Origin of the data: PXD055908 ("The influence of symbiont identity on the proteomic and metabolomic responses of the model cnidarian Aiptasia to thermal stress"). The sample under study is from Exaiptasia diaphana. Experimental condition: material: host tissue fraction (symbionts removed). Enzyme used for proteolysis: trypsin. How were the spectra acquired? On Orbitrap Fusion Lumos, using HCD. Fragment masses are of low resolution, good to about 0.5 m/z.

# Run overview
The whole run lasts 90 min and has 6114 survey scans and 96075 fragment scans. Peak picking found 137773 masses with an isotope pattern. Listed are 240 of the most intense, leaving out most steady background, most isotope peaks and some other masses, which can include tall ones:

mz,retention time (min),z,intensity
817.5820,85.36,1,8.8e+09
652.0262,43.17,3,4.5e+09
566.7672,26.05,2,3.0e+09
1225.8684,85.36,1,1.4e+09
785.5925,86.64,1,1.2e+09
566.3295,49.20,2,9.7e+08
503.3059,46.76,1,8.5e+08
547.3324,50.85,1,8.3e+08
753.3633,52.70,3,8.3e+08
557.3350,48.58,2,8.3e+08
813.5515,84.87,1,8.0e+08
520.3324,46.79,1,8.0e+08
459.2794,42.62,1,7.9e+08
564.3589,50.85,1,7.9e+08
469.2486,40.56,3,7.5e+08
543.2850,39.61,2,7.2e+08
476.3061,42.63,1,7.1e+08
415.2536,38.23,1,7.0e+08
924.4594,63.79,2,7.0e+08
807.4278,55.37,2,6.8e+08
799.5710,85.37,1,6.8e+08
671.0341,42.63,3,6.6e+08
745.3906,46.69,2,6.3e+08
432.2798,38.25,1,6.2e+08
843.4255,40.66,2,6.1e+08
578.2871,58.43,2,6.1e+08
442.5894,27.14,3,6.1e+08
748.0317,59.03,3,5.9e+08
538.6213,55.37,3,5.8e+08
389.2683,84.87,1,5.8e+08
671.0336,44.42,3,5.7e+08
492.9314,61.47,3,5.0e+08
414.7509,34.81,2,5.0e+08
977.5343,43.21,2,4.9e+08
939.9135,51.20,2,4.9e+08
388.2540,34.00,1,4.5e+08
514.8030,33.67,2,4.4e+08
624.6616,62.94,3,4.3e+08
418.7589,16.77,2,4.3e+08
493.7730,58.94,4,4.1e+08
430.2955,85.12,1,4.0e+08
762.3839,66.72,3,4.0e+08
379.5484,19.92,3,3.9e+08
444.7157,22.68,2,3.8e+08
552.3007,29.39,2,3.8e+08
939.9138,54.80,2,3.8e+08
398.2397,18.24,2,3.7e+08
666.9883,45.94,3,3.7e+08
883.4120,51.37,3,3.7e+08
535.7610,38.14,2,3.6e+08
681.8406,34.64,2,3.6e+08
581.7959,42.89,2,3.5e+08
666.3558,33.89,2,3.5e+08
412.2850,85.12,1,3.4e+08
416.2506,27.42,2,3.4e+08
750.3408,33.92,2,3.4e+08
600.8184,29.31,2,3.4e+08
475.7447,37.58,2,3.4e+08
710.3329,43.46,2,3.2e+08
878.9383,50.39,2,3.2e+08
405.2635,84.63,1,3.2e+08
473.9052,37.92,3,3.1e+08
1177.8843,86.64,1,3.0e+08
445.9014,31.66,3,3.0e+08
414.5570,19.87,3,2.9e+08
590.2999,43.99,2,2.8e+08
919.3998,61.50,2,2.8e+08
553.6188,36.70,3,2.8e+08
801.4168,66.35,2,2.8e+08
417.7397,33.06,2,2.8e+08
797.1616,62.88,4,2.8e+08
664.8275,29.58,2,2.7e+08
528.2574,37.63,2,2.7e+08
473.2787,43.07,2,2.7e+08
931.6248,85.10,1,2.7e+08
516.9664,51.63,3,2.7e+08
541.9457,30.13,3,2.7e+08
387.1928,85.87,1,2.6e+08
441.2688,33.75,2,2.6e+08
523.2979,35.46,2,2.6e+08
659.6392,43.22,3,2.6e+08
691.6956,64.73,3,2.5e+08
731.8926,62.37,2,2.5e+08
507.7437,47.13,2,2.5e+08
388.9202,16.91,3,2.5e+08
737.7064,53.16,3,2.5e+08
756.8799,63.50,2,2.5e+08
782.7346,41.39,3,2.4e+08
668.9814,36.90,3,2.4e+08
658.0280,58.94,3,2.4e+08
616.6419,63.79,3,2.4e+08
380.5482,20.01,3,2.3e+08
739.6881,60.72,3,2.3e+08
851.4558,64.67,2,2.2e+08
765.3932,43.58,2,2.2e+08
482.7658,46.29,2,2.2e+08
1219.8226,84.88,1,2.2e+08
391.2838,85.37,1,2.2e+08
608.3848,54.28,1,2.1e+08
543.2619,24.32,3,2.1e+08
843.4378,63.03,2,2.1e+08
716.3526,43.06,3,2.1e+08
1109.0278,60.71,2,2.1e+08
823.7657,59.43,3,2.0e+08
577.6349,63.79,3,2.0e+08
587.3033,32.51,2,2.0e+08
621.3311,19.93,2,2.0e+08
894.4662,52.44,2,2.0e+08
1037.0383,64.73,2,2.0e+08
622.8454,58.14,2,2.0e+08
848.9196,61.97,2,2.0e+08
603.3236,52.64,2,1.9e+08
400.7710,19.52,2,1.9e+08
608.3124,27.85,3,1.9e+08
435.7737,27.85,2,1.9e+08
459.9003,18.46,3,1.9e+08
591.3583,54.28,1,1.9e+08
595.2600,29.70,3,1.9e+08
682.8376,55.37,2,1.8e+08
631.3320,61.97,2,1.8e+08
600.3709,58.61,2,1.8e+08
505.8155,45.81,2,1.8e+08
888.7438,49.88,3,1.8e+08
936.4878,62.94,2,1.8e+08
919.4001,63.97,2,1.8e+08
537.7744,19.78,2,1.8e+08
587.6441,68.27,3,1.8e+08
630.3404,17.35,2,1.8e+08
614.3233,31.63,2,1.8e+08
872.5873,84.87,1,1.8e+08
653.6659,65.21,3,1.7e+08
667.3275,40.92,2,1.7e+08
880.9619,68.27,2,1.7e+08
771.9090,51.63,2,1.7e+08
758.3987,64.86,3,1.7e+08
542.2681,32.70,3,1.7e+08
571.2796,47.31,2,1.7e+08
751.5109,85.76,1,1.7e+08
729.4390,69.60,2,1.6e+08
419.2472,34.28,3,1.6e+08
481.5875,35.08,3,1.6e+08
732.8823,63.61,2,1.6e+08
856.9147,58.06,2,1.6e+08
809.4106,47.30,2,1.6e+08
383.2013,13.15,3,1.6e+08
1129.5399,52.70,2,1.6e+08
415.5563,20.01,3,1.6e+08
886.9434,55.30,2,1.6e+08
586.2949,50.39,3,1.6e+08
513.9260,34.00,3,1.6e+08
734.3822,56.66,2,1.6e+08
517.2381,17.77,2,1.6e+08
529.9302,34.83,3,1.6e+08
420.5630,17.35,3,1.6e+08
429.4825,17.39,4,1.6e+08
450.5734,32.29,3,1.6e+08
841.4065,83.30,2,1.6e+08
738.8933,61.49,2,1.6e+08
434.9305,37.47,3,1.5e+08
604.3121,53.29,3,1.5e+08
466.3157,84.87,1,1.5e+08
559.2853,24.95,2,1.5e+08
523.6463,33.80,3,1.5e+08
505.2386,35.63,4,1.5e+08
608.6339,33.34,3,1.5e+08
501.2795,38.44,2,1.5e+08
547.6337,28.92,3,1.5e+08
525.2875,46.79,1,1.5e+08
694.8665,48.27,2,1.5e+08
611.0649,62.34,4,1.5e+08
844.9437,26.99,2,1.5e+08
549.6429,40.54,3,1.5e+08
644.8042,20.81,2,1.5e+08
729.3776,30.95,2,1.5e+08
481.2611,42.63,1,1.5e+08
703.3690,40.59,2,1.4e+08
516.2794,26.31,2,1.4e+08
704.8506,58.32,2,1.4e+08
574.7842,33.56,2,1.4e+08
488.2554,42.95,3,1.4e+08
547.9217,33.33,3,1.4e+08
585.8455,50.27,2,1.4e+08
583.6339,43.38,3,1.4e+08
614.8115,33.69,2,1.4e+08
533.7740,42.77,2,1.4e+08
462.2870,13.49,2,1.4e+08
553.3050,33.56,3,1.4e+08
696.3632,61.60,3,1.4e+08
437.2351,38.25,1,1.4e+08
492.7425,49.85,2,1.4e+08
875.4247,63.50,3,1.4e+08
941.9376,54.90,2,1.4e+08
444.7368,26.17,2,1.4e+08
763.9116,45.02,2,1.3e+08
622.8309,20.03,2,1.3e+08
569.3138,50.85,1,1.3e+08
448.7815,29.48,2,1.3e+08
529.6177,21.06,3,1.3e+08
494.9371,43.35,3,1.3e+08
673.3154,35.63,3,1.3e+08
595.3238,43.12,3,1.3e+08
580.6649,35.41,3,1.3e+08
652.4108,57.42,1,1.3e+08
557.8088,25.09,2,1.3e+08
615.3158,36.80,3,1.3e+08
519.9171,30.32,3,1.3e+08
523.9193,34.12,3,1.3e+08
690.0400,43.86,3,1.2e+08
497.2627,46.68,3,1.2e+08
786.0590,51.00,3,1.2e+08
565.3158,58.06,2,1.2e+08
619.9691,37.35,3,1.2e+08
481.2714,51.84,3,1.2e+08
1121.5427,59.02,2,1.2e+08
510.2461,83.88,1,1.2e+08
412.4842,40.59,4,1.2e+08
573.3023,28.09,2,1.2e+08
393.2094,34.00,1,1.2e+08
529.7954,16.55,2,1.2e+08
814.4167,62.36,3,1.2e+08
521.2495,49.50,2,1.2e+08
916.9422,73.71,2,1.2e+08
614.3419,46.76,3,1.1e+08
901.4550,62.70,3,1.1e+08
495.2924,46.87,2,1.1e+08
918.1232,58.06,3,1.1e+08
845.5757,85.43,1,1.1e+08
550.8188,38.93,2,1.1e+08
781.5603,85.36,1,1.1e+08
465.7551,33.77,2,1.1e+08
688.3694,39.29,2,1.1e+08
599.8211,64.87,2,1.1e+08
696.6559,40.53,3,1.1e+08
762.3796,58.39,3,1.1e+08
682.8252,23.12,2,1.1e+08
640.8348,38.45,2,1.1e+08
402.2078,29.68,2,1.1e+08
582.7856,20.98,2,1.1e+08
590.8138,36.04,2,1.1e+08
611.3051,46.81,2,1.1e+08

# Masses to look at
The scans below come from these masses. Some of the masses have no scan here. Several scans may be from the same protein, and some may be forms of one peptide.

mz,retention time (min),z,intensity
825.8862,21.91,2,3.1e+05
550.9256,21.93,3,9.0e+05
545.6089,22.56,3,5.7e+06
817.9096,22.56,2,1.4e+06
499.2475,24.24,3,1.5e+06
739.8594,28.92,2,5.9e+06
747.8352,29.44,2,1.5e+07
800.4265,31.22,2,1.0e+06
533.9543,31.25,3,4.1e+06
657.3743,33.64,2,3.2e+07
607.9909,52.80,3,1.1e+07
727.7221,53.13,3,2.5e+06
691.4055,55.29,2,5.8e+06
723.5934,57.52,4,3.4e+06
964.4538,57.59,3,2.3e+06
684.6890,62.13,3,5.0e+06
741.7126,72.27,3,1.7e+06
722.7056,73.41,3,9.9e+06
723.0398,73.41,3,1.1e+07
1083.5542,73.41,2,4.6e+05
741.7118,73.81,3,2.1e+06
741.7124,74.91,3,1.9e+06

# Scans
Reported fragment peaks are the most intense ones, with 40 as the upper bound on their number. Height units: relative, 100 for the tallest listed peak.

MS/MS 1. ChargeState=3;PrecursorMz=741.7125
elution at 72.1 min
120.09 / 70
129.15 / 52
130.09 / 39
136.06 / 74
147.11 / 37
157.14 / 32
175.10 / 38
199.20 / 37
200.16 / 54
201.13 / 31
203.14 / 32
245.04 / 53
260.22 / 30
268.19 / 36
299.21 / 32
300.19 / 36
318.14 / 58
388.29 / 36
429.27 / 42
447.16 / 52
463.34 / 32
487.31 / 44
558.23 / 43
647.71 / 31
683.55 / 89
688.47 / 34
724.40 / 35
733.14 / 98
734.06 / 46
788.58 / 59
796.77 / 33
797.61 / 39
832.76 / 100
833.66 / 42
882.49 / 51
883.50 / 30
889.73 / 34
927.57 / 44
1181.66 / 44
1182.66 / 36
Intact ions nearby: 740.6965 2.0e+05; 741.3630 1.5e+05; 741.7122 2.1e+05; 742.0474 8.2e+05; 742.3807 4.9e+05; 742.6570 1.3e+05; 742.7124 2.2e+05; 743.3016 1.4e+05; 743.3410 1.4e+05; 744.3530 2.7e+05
Match: SDDELAQVAIDALH[Carbamidomethyl]NSVGALK 90%
Source protein: Uncharacterized protein (A0A913Y885)
Matched peaks:
129.15: y1-H2O
147.11: y1
175.10: a2
203.14: b2
260.22: y2
318.14: b3
388.29: y4
447.16: b4
487.31: y5
647.71: y12^2
683.55: y13^2
688.47: y7
733.14: y14^2
796.77: y15^2
832.76: y16^2
882.49: y8
883.50: y8 13C
1181.66: y11
1182.66: y11 13C

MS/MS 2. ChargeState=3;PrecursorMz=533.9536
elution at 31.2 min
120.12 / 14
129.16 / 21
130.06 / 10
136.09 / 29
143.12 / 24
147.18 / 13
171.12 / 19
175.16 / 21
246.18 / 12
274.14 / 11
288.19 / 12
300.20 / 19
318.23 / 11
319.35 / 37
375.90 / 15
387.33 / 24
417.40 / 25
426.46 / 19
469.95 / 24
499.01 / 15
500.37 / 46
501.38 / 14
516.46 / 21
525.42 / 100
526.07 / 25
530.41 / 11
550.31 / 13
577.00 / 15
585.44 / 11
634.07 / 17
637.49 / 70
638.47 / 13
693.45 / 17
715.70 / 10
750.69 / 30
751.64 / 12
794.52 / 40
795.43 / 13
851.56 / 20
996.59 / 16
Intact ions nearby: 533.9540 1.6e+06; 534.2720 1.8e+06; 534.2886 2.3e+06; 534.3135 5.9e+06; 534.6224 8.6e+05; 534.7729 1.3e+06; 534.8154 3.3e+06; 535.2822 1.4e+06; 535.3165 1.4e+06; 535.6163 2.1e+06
Match: VAYNGVAGHTELQIK 99%
Source protein: Uncharacterized protein (A0A913Y885)
Matched peaks:
129.16: y1-H2O
136.09: imm. Y
143.12: a2
147.18: y1
171.12: b2
499.01: y9^2
550.31: b11^2
577.00: y11^2
634.07: y12^2
715.70: y13^2
996.59: y9

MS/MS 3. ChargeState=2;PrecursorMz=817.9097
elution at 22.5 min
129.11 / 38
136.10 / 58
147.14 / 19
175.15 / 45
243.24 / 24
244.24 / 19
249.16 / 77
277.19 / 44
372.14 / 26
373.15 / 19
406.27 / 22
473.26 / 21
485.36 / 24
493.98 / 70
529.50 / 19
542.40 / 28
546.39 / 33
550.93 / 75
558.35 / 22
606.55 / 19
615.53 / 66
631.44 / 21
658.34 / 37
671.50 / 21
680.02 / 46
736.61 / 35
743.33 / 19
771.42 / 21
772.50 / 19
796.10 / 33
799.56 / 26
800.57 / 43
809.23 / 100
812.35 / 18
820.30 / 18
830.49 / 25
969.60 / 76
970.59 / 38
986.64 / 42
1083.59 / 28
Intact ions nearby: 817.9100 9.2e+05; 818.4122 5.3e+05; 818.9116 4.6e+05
Match: YLEENPTIEQSRR 99%
Source protein: Uncharacterized protein (A0A913Y885)
Matched peaks:
175.15: y1
249.16: a2
277.19: b2
406.27: b3
493.98: y8^2
546.39: y4
550.93: y9^2
606.55: y10-H2O^2
615.53: y10^2
631.44: b5-H2O
680.02: y11^2
736.61: y12^2
771.42: y6-NH3
809.23: prec-H2O^2
830.49: b7-NH3
986.64: y8
1083.59: y9-NH3

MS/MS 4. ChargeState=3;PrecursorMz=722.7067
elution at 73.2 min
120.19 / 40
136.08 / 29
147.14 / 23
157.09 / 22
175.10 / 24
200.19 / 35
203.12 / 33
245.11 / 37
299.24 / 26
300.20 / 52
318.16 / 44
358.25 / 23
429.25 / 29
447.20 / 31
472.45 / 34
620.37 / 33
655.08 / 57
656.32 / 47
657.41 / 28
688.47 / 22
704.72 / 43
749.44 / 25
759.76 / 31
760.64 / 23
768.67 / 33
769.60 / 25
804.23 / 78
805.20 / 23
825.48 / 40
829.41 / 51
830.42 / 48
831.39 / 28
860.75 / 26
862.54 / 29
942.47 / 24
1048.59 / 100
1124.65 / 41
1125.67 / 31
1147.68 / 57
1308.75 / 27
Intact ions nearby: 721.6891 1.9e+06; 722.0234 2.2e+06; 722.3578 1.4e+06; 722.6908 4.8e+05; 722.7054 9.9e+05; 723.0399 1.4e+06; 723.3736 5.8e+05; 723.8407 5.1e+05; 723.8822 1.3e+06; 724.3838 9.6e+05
Against scan 1, this peptide measures about 57.02 Da lighter. Recurring here: that scan's b2, b3, b4, y1 and y7. Shifted by that mass, divided by the ion's charge: that scan's y8 to 825.48, y11 to 1124.65, y13^2 to 655.08, y14^2 to 704.72, y15^2 to 768.67.
Match: SDDELAQVAIDALHNSVGALK 99%
Source protein: Uncharacterized protein (A0A913Y885)
Matched peaks:
147.14: y1
175.10: a2
203.12: b2
318.16: b3
429.25: b4-H2O
447.20: b4
655.08: y13^2
688.47: y7
704.72: y14^2
768.67: y15^2
804.23: y16^2
825.48: y8
860.75: y17^2
1124.65: y11
1125.67: y11 13C
1308.75: y13

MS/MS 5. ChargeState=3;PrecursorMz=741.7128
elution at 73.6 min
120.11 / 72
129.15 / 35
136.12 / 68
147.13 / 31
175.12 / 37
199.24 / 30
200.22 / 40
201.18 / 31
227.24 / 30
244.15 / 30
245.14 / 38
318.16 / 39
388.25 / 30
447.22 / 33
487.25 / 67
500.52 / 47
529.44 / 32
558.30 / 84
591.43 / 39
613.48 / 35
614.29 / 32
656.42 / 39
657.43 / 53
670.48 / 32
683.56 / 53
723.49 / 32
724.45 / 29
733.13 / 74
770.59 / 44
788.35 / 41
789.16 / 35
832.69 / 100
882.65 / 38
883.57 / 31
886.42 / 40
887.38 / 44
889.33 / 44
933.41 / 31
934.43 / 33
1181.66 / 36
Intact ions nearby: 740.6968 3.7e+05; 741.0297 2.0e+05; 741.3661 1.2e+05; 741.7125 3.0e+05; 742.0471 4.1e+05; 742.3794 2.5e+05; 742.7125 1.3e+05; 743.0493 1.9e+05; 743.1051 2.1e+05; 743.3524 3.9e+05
Same precursor as scan 1, but 2 min later. Shared peaks include that scan's y1, y4, y5, y8, y11, y13^2, y14^2 and y16^2.
Match: SDDELAQVAIDALH[Carbamidomethyl]NSVGALK 70%
Source protein: Uncharacterized protein (A0A913Y885), if the peptide is right
Matched peaks:
129.15: y1-H2O
147.13: y1
175.12: a2
318.16: b3
388.25: y4
447.22: b4
487.25: y5
591.43: y11^2
683.56: y13^2
733.13: y14^2
832.69: y16^2
882.65: y8
889.33: y17^2
1181.66: y11

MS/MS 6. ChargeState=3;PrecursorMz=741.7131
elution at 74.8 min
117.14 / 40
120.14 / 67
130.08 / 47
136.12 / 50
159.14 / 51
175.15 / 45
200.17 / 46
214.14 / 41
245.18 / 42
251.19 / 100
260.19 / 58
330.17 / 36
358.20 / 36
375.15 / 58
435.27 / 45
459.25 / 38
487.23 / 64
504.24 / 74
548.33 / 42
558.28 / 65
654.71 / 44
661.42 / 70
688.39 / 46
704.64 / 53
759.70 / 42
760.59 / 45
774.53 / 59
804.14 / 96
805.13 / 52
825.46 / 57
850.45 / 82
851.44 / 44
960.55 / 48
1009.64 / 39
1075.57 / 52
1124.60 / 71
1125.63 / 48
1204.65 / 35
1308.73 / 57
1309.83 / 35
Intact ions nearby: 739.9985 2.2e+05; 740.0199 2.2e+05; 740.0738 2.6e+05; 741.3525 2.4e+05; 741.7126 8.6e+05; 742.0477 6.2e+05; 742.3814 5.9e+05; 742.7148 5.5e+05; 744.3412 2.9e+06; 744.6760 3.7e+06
Same precursor as scan 1, but 3 min later. A modification may sit on another residue here, which would move the fragments between the two sites. Recurring here: that scan's y2, y5 and y7.
Match: [Carbamidomethyl]-SDDELAQVAIDALHNSVGALK 55%; SDD[Carbamidomethyl]ELAQVAIDALHNSVGALK 10%
Source protein: Uncharacterized protein (A0A913Y885), if the peptide is right
Matched peaks for the leading candidate:
117.14: a1
260.19: y2
375.15: b3
487.23: y5
504.24: b4
688.39: y7
704.64: y14^2
804.14: y16^2
825.46: y8
1009.64: y10
1124.60: y11
1125.63: y11 13C
1308.73: y13
1309.83: y13 13C

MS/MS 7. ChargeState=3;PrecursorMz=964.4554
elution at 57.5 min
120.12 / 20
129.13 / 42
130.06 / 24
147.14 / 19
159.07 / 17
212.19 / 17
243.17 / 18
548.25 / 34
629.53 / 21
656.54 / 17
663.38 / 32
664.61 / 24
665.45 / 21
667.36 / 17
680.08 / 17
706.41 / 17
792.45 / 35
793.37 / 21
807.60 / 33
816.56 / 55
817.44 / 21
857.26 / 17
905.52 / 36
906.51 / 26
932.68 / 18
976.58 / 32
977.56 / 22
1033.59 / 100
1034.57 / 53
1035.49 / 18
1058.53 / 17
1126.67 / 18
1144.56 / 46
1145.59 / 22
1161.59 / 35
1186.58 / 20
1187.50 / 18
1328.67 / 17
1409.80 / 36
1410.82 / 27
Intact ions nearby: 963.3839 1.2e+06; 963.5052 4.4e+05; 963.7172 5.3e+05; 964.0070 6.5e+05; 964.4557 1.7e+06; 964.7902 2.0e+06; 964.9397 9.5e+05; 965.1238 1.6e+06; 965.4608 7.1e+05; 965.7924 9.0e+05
Match: ASEELHKDFEAATSDVQGALEDTQTAK 99%
Source protein: Uncharacterized protein (A0A913Y885)
Matched peaks:
120.12: imm. F
129.13: y1-H2O
147.14: y1
159.07: b2
548.25: y5
629.53: b11^2
663.38: y6
667.36: b6
706.41: b13-H2O^2
792.45: y7
793.37: y7 13C
807.60: b15-H2O^2
816.56: b15^2
905.52: y8
906.51: y8 13C
976.58: y9
977.56: y9 13C
1033.59: y10
1034.57: y10 13C
1144.56: y11-NH3
1145.59: y11-NH3 13C
1161.59: y11
1186.58: b10
1187.50: b10 13C
1328.67: b12

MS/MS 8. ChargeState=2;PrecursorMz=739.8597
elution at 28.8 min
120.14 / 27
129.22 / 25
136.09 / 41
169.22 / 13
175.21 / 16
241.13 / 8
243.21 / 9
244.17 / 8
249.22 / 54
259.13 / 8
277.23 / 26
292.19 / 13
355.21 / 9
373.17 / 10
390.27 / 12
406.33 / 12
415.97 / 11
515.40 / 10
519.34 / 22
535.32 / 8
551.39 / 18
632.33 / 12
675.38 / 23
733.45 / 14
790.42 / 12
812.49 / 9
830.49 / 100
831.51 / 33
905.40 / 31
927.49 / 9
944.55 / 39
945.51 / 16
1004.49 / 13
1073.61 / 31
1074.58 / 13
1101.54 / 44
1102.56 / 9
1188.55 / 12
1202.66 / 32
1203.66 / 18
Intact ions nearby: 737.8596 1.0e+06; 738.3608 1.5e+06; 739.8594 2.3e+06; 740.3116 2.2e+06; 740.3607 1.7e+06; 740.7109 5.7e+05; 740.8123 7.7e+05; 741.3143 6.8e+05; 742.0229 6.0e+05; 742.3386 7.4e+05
Against scan 3, this peptide measures about 156.10 Da lighter. Shared peaks include that scan's b2, b3 and y1. Shifted by that mass, divided by the ion's charge: scan 3's y4 to 390.27 (y3 here), y8 to 830.49 (y7 here), y8^2 to 415.97 (y7^2 here).
Match: YLEENPTIEQSR 99%
Source protein: Uncharacterized protein (A0A913Y885)
Matched peaks:
175.21: y1
249.22: a2
259.13: b2-H2O
277.23: b2
373.17: y3-NH3
390.27: y3
406.33: b3
415.97: y7^2
519.34: y4
535.32: b4
632.33: b5-NH3 or y5
733.45: y6
812.49: y7-H2O
830.49: y7
831.51: y7 13C
927.49: y8-NH3
944.55: y8
945.51: y8 13C
1073.61: y9
1074.58: y9 13C
1202.66: y10
1203.66: y10 13C

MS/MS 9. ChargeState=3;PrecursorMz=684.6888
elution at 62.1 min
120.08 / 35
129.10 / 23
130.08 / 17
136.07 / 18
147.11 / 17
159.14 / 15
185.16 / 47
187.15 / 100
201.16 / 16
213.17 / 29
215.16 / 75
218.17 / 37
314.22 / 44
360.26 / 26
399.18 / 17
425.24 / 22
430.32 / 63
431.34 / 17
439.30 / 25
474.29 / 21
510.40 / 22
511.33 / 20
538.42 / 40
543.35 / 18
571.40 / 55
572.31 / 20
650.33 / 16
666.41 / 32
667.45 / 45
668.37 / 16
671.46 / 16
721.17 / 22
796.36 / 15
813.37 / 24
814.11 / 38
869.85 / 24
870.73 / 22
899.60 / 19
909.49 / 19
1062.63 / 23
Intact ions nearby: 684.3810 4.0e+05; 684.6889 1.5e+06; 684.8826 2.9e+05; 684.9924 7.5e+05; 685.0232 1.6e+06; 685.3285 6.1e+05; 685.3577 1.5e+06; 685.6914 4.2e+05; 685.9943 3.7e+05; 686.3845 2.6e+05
Match: DVVIGEETFYLDKIPDAK 99%
Source protein: Uncharacterized protein (A0A913Y885)
Matched peaks:
120.08: imm. F
129.10: y1-H2O
136.07: imm. Y
147.11: y1
187.15: a2
201.16: y2-NH3
215.16: b2
218.17: y2
314.22: b3
430.32: y4
431.34: y4 13C
543.35: y5
671.46: y6
813.37: y14^2
869.85: y15^2
899.60: y8
1062.63: y9

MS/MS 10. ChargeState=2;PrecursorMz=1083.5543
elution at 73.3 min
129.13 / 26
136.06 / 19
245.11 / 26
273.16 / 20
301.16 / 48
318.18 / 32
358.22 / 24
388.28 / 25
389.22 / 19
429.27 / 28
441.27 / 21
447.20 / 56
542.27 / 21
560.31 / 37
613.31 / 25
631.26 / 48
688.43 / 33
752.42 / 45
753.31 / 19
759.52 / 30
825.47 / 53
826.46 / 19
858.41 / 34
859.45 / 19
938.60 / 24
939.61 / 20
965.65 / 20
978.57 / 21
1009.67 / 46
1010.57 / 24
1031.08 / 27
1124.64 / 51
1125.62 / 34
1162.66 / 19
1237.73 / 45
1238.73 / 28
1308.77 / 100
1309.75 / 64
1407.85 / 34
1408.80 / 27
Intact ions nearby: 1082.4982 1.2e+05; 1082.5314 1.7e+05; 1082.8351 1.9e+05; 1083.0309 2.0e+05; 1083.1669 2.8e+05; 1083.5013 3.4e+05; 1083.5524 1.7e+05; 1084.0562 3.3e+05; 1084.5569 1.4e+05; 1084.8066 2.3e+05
Same neutral mass as scan 4, at another charge and at about the same time. The peaks in common include that scan's b3, b4, y7, y8, y11 and y13.
Match: SDDELAQVAIDALHNSVGALK 99%
Source protein: Uncharacterized protein (A0A913Y885)
Matched peaks:
129.13: y1-H2O
318.18: b3
388.28: y4
429.27: b4-H2O
447.20: b4
542.27: b5-H2O
560.31: b5
613.31: b6-H2O
631.26: b6
688.43: y7
759.52: b7 or y15-H2O^2
825.47: y8
826.46: y8 13C
858.41: b8
859.45: b8 13C
938.60: y9
1009.67: y10
1010.57: y10 13C
1031.08: y20-H2O^2
1124.64: y11
1125.62: y11 13C
1237.73: y12
1238.73: y12 13C
1308.77: y13
1309.75: y13 13C
1407.85: y14
1408.80: y14 13C

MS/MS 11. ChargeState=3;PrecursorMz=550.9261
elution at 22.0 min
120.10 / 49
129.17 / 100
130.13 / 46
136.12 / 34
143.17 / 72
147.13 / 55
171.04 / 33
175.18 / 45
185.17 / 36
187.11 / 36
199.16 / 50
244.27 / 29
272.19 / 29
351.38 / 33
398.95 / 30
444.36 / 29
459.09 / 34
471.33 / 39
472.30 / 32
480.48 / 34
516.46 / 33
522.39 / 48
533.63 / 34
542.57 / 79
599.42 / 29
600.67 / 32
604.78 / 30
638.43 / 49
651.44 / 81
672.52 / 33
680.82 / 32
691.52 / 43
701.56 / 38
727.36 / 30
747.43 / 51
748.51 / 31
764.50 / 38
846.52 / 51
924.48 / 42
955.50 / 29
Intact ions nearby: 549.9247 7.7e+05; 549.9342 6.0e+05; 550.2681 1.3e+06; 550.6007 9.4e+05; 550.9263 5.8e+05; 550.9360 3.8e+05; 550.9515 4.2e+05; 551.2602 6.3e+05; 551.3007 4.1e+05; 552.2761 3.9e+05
Match: REANQQC[Carbamidomethyl]IEFAER 99%
Source protein: Uncharacterized protein (A0A913Y885)
Matched peaks:
120.10: imm. F
129.17: a1
175.18: y1
444.36: b7^2
471.33: b4
522.39: y4
599.42: b5
651.44: y5
727.36: b6
764.50: y6
924.48: y7

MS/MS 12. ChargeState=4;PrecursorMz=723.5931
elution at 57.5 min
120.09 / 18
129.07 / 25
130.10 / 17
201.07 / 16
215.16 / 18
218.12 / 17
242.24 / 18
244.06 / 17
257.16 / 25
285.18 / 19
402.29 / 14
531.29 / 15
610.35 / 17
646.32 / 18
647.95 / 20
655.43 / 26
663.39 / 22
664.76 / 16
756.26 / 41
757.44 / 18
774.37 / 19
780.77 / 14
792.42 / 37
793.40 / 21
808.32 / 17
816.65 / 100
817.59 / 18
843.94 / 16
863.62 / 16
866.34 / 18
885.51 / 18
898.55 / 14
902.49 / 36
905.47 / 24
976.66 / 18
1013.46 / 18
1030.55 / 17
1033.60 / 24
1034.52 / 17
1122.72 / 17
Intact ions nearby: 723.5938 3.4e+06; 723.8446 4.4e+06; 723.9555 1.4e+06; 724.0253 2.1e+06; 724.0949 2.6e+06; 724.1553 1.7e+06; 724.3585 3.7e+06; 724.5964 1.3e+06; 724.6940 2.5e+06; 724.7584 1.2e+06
The same neutral mass as scan 7, at another charge and at about the same time. Recurring here: scan 7's b15^2, y6, y7, y8, y9 and y10.
Match: ASEELHKDFEAATSDVQGALEDTQTAK 90%
Source protein: Uncharacterized protein (A0A913Y885)
Matched peaks:
120.09: imm. F
129.07: y1-H2O
201.07: y2-NH3
218.12: y2
531.29: y5-NH3
646.32: y6-NH3
663.39: y6
774.37: y7-H2O
792.42: y7
793.40: y7 13C
816.65: b15^2
866.34: b16^2
905.47: y8
976.66: y9
1033.60: y10
1034.52: y10 13C

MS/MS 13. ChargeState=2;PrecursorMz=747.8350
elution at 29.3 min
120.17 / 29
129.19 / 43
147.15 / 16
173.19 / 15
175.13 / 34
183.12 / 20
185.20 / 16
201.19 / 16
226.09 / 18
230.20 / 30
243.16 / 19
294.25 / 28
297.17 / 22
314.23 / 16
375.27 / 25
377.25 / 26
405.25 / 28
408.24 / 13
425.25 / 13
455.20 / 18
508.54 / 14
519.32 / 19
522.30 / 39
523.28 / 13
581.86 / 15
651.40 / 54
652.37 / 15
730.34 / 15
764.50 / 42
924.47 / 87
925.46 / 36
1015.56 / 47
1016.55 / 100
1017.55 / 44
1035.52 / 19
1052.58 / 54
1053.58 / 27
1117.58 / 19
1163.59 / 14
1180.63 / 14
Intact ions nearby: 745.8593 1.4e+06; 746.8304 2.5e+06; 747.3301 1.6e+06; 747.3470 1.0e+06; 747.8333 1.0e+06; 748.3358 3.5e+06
Relative to scan 11, the neutral mass is about 156.10 Da lighter. Recurring here: scan 11's y1, y4, y5, y6 and y7.
Match: EANQQC[Carbamidomethyl]IEFAER 99%
Source protein: Uncharacterized protein (A0A913Y885)
Matched peaks:
120.17: imm. F
173.19: a2
175.13: y1
183.12: b2-H2O
201.19: b2
297.17: b3-H2O
375.27: y3
425.25: b4-H2O
522.30: y4
523.28: y4 13C
581.86: y9-H2O^2
651.40: y5
652.37: y5 13C
764.50: y6
924.47: y7
925.46: y7 13C
1035.52: y8-NH3
1052.58: y8
1053.58: y8 13C
1163.59: y9-NH3 or a10
1180.63: y9

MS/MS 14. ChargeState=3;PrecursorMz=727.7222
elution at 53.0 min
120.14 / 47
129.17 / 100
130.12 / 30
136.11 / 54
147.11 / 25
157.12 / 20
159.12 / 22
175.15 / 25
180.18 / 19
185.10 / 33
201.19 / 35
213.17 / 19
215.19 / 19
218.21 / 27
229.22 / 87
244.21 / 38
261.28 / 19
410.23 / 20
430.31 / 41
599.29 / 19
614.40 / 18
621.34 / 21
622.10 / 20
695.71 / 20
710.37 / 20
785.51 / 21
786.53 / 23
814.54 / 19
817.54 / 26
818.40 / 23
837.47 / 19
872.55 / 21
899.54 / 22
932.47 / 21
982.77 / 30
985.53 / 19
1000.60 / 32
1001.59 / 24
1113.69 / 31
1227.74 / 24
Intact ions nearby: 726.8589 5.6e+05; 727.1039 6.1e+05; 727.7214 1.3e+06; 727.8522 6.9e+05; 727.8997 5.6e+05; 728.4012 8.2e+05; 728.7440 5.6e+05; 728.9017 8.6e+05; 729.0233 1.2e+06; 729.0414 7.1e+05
Match: KDVVIGEETFYLDKIPDAK isolated at M+1 90%
Source protein: Uncharacterized protein (A0A913Y885)
Matched peaks:
120.14: imm. F
129.17: y1-H2O
136.11: imm. Y
147.11: y1
201.19: y2-NH3
218.21: y2
244.21: b2
430.31: y4
786.53: y7
899.54: y8

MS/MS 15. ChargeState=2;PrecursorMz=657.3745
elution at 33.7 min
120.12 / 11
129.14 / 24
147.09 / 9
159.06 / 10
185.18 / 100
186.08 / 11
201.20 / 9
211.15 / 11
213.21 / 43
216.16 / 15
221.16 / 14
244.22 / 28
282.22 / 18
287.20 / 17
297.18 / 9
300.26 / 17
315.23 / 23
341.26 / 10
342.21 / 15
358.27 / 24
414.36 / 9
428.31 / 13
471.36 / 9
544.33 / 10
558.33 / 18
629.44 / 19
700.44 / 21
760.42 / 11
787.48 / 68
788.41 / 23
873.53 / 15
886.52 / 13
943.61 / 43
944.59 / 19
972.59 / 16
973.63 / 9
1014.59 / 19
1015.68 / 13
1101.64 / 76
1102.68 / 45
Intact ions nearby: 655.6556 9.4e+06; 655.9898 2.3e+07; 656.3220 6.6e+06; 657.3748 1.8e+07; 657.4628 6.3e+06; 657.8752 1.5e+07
Match: VISAGVSAASLNPK 99%
Source protein: Uncharacterized protein (A0A913Y885)
Matched peaks:
129.14: y1-H2O
147.09: y1
185.18: a2
213.21: b2
244.22: y2
282.22: b3-H2O
300.26: b3
341.26: y3-NH3
358.27: y3
428.31: b5
471.36: y4
558.33: y5
629.44: y6
700.44: y7
787.48: y8
788.41: y8 13C
886.52: y9
943.61: y10
944.59: y10 13C
1014.59: y11
1015.68: y11 13C
1101.64: y12
1102.68: y12 13C

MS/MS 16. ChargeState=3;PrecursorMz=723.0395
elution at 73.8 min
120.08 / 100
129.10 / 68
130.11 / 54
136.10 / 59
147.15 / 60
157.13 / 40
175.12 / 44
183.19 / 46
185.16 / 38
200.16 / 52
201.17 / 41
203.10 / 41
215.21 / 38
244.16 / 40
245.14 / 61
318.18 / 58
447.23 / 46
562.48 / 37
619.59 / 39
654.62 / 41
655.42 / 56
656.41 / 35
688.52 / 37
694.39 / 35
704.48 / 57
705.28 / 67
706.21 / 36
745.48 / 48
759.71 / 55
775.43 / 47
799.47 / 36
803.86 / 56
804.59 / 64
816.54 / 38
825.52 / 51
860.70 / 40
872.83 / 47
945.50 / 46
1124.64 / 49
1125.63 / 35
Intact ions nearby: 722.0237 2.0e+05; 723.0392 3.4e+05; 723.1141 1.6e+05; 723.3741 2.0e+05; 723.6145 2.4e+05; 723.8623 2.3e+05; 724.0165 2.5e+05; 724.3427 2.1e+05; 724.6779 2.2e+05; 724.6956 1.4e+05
Match: SDDELAQVAIDALHNSVGALK isolated at M+1 99%
Source protein: Uncharacterized protein (A0A913Y885)
Matched peaks:
147.15: y1
175.12: a2
203.10: b2
318.18: b3
447.23: b4
619.59: y12^2
688.52: y7
704.48: y14^2
803.86: y16^2
825.52: y8
860.70: y17^2
1124.64: y11
1125.63: y11 13C

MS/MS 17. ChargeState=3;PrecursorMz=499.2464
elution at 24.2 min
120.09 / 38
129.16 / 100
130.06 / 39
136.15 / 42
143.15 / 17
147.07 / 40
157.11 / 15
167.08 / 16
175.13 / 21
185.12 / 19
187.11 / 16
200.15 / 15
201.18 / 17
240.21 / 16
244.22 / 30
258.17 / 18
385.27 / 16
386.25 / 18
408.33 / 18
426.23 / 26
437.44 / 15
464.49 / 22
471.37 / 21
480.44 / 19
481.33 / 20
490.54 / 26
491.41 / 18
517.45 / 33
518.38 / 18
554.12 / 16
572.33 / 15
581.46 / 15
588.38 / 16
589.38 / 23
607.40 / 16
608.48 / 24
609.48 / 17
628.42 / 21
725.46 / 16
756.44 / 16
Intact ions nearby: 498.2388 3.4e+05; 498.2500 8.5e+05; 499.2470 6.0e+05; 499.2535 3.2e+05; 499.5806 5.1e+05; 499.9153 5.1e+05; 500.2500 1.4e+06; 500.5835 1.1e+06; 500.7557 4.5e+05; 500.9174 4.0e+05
Match: EDKAYEDQGSILK 70%
Source protein: Uncharacterized protein (A0A913Y885), if the peptide is right
Matched peaks:
129.16: y1-H2O
136.15: imm. Y
147.07: y1
187.11: b3^2 or y3^2
426.23: b7^2 or b4-H2O
481.33: b8-H2O^2
490.54: b8^2
517.45: y5
607.40: b5

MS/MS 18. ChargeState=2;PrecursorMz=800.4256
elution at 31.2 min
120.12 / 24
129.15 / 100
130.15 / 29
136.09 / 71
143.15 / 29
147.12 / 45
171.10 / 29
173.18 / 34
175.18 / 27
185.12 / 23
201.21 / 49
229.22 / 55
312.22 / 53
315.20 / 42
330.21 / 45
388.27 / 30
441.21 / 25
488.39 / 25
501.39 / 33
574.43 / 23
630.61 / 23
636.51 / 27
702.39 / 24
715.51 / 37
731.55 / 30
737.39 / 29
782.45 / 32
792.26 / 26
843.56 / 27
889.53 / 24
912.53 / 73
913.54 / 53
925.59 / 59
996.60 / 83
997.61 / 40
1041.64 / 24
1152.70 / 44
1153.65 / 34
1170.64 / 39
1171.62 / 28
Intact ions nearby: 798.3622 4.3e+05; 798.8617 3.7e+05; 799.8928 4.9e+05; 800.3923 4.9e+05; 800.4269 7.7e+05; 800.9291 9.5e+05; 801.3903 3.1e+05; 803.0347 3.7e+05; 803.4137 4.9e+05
The same neutral mass as scan 2, in a different charge state and at about the same time. The peaks in common include scan 2's b2, y1, y9 and y13^2.
Match: VAYNGVAGHTELQIK 99%
Source protein: Uncharacterized protein (A0A913Y885)
Matched peaks:
129.15: y1-H2O
136.09: imm. Y
143.15: a2
147.12: y1
171.10: b2
388.27: y3
488.39: b5-NH3
501.39: y4
630.61: y5
715.51: y13^2
731.55: y6
792.26: prec-NH3^2
925.59: y8
996.60: y9
997.61: y9 13C
1152.70: y11
1153.65: y11 13C

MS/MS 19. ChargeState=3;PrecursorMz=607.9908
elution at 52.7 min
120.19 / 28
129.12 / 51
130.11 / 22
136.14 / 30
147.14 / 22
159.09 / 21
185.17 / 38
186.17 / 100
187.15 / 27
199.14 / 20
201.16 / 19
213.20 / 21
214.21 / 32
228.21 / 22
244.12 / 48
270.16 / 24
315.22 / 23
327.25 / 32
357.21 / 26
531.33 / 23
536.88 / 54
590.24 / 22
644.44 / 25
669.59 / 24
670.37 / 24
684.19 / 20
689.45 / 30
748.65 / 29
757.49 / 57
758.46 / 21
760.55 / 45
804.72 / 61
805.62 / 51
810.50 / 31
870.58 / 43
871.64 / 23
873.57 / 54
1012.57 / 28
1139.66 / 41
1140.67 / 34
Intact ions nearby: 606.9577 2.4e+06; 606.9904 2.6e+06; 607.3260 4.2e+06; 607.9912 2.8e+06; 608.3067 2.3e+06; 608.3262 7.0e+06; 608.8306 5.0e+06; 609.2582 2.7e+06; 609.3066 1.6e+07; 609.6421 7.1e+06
Match: NVLENISEIGDKTVYK 90%
Source protein: Uncharacterized protein (A0A913Y885)
Matched peaks:
129.12: y1-H2O
136.14: imm. Y
147.14: y1
186.17: a2
214.21: b2
327.25: b3
684.19: y12^2
748.65: y13^2
804.72: y14^2
810.50: y7
1012.57: b9
1139.66: y10
1140.67: y10 13C

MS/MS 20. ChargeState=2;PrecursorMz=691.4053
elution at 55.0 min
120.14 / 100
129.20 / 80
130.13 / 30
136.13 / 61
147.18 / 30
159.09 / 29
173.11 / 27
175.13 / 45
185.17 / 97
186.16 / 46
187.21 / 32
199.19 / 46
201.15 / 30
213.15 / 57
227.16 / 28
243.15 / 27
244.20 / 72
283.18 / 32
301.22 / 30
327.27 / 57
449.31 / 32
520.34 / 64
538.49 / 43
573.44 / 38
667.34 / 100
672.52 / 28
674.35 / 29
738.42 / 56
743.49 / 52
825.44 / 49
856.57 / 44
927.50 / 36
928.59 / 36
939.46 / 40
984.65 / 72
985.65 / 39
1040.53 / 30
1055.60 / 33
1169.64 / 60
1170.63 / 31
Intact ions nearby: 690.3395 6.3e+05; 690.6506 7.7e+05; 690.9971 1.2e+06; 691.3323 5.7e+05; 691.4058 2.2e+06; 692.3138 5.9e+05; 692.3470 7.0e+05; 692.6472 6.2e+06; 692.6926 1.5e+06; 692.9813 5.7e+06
Match: VLNAGALAVSLEPK 99%
Source protein: a variant or close relative of Uncharacterized protein (A0A913Y885)
Matched peaks:
129.20: y1-H2O
147.18: y1
185.17: a2
213.15: b2
227.16: y2-NH3
244.20: y2
327.27: b3
573.44: y5
672.52: y6
743.49: y7
856.57: y8
927.50: y9
984.65: y10
985.65: y10 13C
1055.60: y11
1169.64: y12
1170.63: y12 13C

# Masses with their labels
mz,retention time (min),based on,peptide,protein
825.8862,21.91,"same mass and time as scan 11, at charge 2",REANQQC[Carbamidomethyl]IEFAER,Uncharacterized protein (A0A913Y885)
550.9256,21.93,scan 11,REANQQC[Carbamidomethyl]IEFAER,Uncharacterized protein (A0A913Y885)
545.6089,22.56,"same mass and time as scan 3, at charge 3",YLEENPTIEQSRR,Uncharacterized protein (A0A913Y885)
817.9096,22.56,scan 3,YLEENPTIEQSRR,Uncharacterized protein (A0A913Y885)
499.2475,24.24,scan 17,EDKAYEDQGSILK (uncertain),"Uncharacterized protein (A0A913Y885), if the peptide is right"
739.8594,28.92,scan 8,YLEENPTIEQSR,Uncharacterized protein (A0A913Y885)
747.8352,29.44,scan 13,EANQQC[Carbamidomethyl]IEFAER,Uncharacterized protein (A0A913Y885)
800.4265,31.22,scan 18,VAYNGVAGHTELQIK,Uncharacterized protein (A0A913Y885)
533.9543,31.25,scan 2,VAYNGVAGHTELQIK,Uncharacterized protein (A0A913Y885)
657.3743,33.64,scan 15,VISAGVSAASLNPK,Uncharacterized protein (A0A913Y885)
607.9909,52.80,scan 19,NVLENISEIGDKTVYK,Uncharacterized protein (A0A913Y885)
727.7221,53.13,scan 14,KDVVIGEETFYLDKIPDAK isolated at M+1,Uncharacterized protein (A0A913Y885)
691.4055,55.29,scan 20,VLNAGALAVSLEPK,a variant or close relative of Uncharacterized protein (A0A913Y885)
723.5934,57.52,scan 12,ASEELHKDFEAATSDVQGALEDTQTAK,Uncharacterized protein (A0A913Y885)
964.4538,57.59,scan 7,ASEELHKDFEAATSDVQGALEDTQTAK,Uncharacterized protein (A0A913Y885)
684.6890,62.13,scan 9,DVVIGEETFYLDKIPDAK,Uncharacterized protein (A0A913Y885)
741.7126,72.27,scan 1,SDDELAQVAIDALH[Carbamidomethyl]NSVGALK,Uncharacterized protein (A0A913Y885)
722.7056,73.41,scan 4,SDDELAQVAIDALHNSVGALK,Uncharacterized protein (A0A913Y885)
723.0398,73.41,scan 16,SDDELAQVAIDALHNSVGALK isolated at M+1,Uncharacterized protein (A0A913Y885)
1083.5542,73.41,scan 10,SDDELAQVAIDALHNSVGALK,Uncharacterized protein (A0A913Y885)
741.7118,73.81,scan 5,SDDELAQVAIDALH[Carbamidomethyl]NSVGALK (uncertain),"Uncharacterized protein (A0A913Y885), if the peptide is right"
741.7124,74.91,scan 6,[Carbamidomethyl]-SDDELAQVAIDALHNSVGALK (uncertain),"Uncharacterized protein (A0A913Y885), if the peptide is right"

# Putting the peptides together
- Scans 1, 2, 3, 4, 7, 8, 9, 10, 11, 12, 13, 14, 15, 16, 18, 19 and 20: 12 peptides of Uncharacterized protein (A0A913Y885) or of its close relatives. Scans 5, 6 and 17 may belong here too.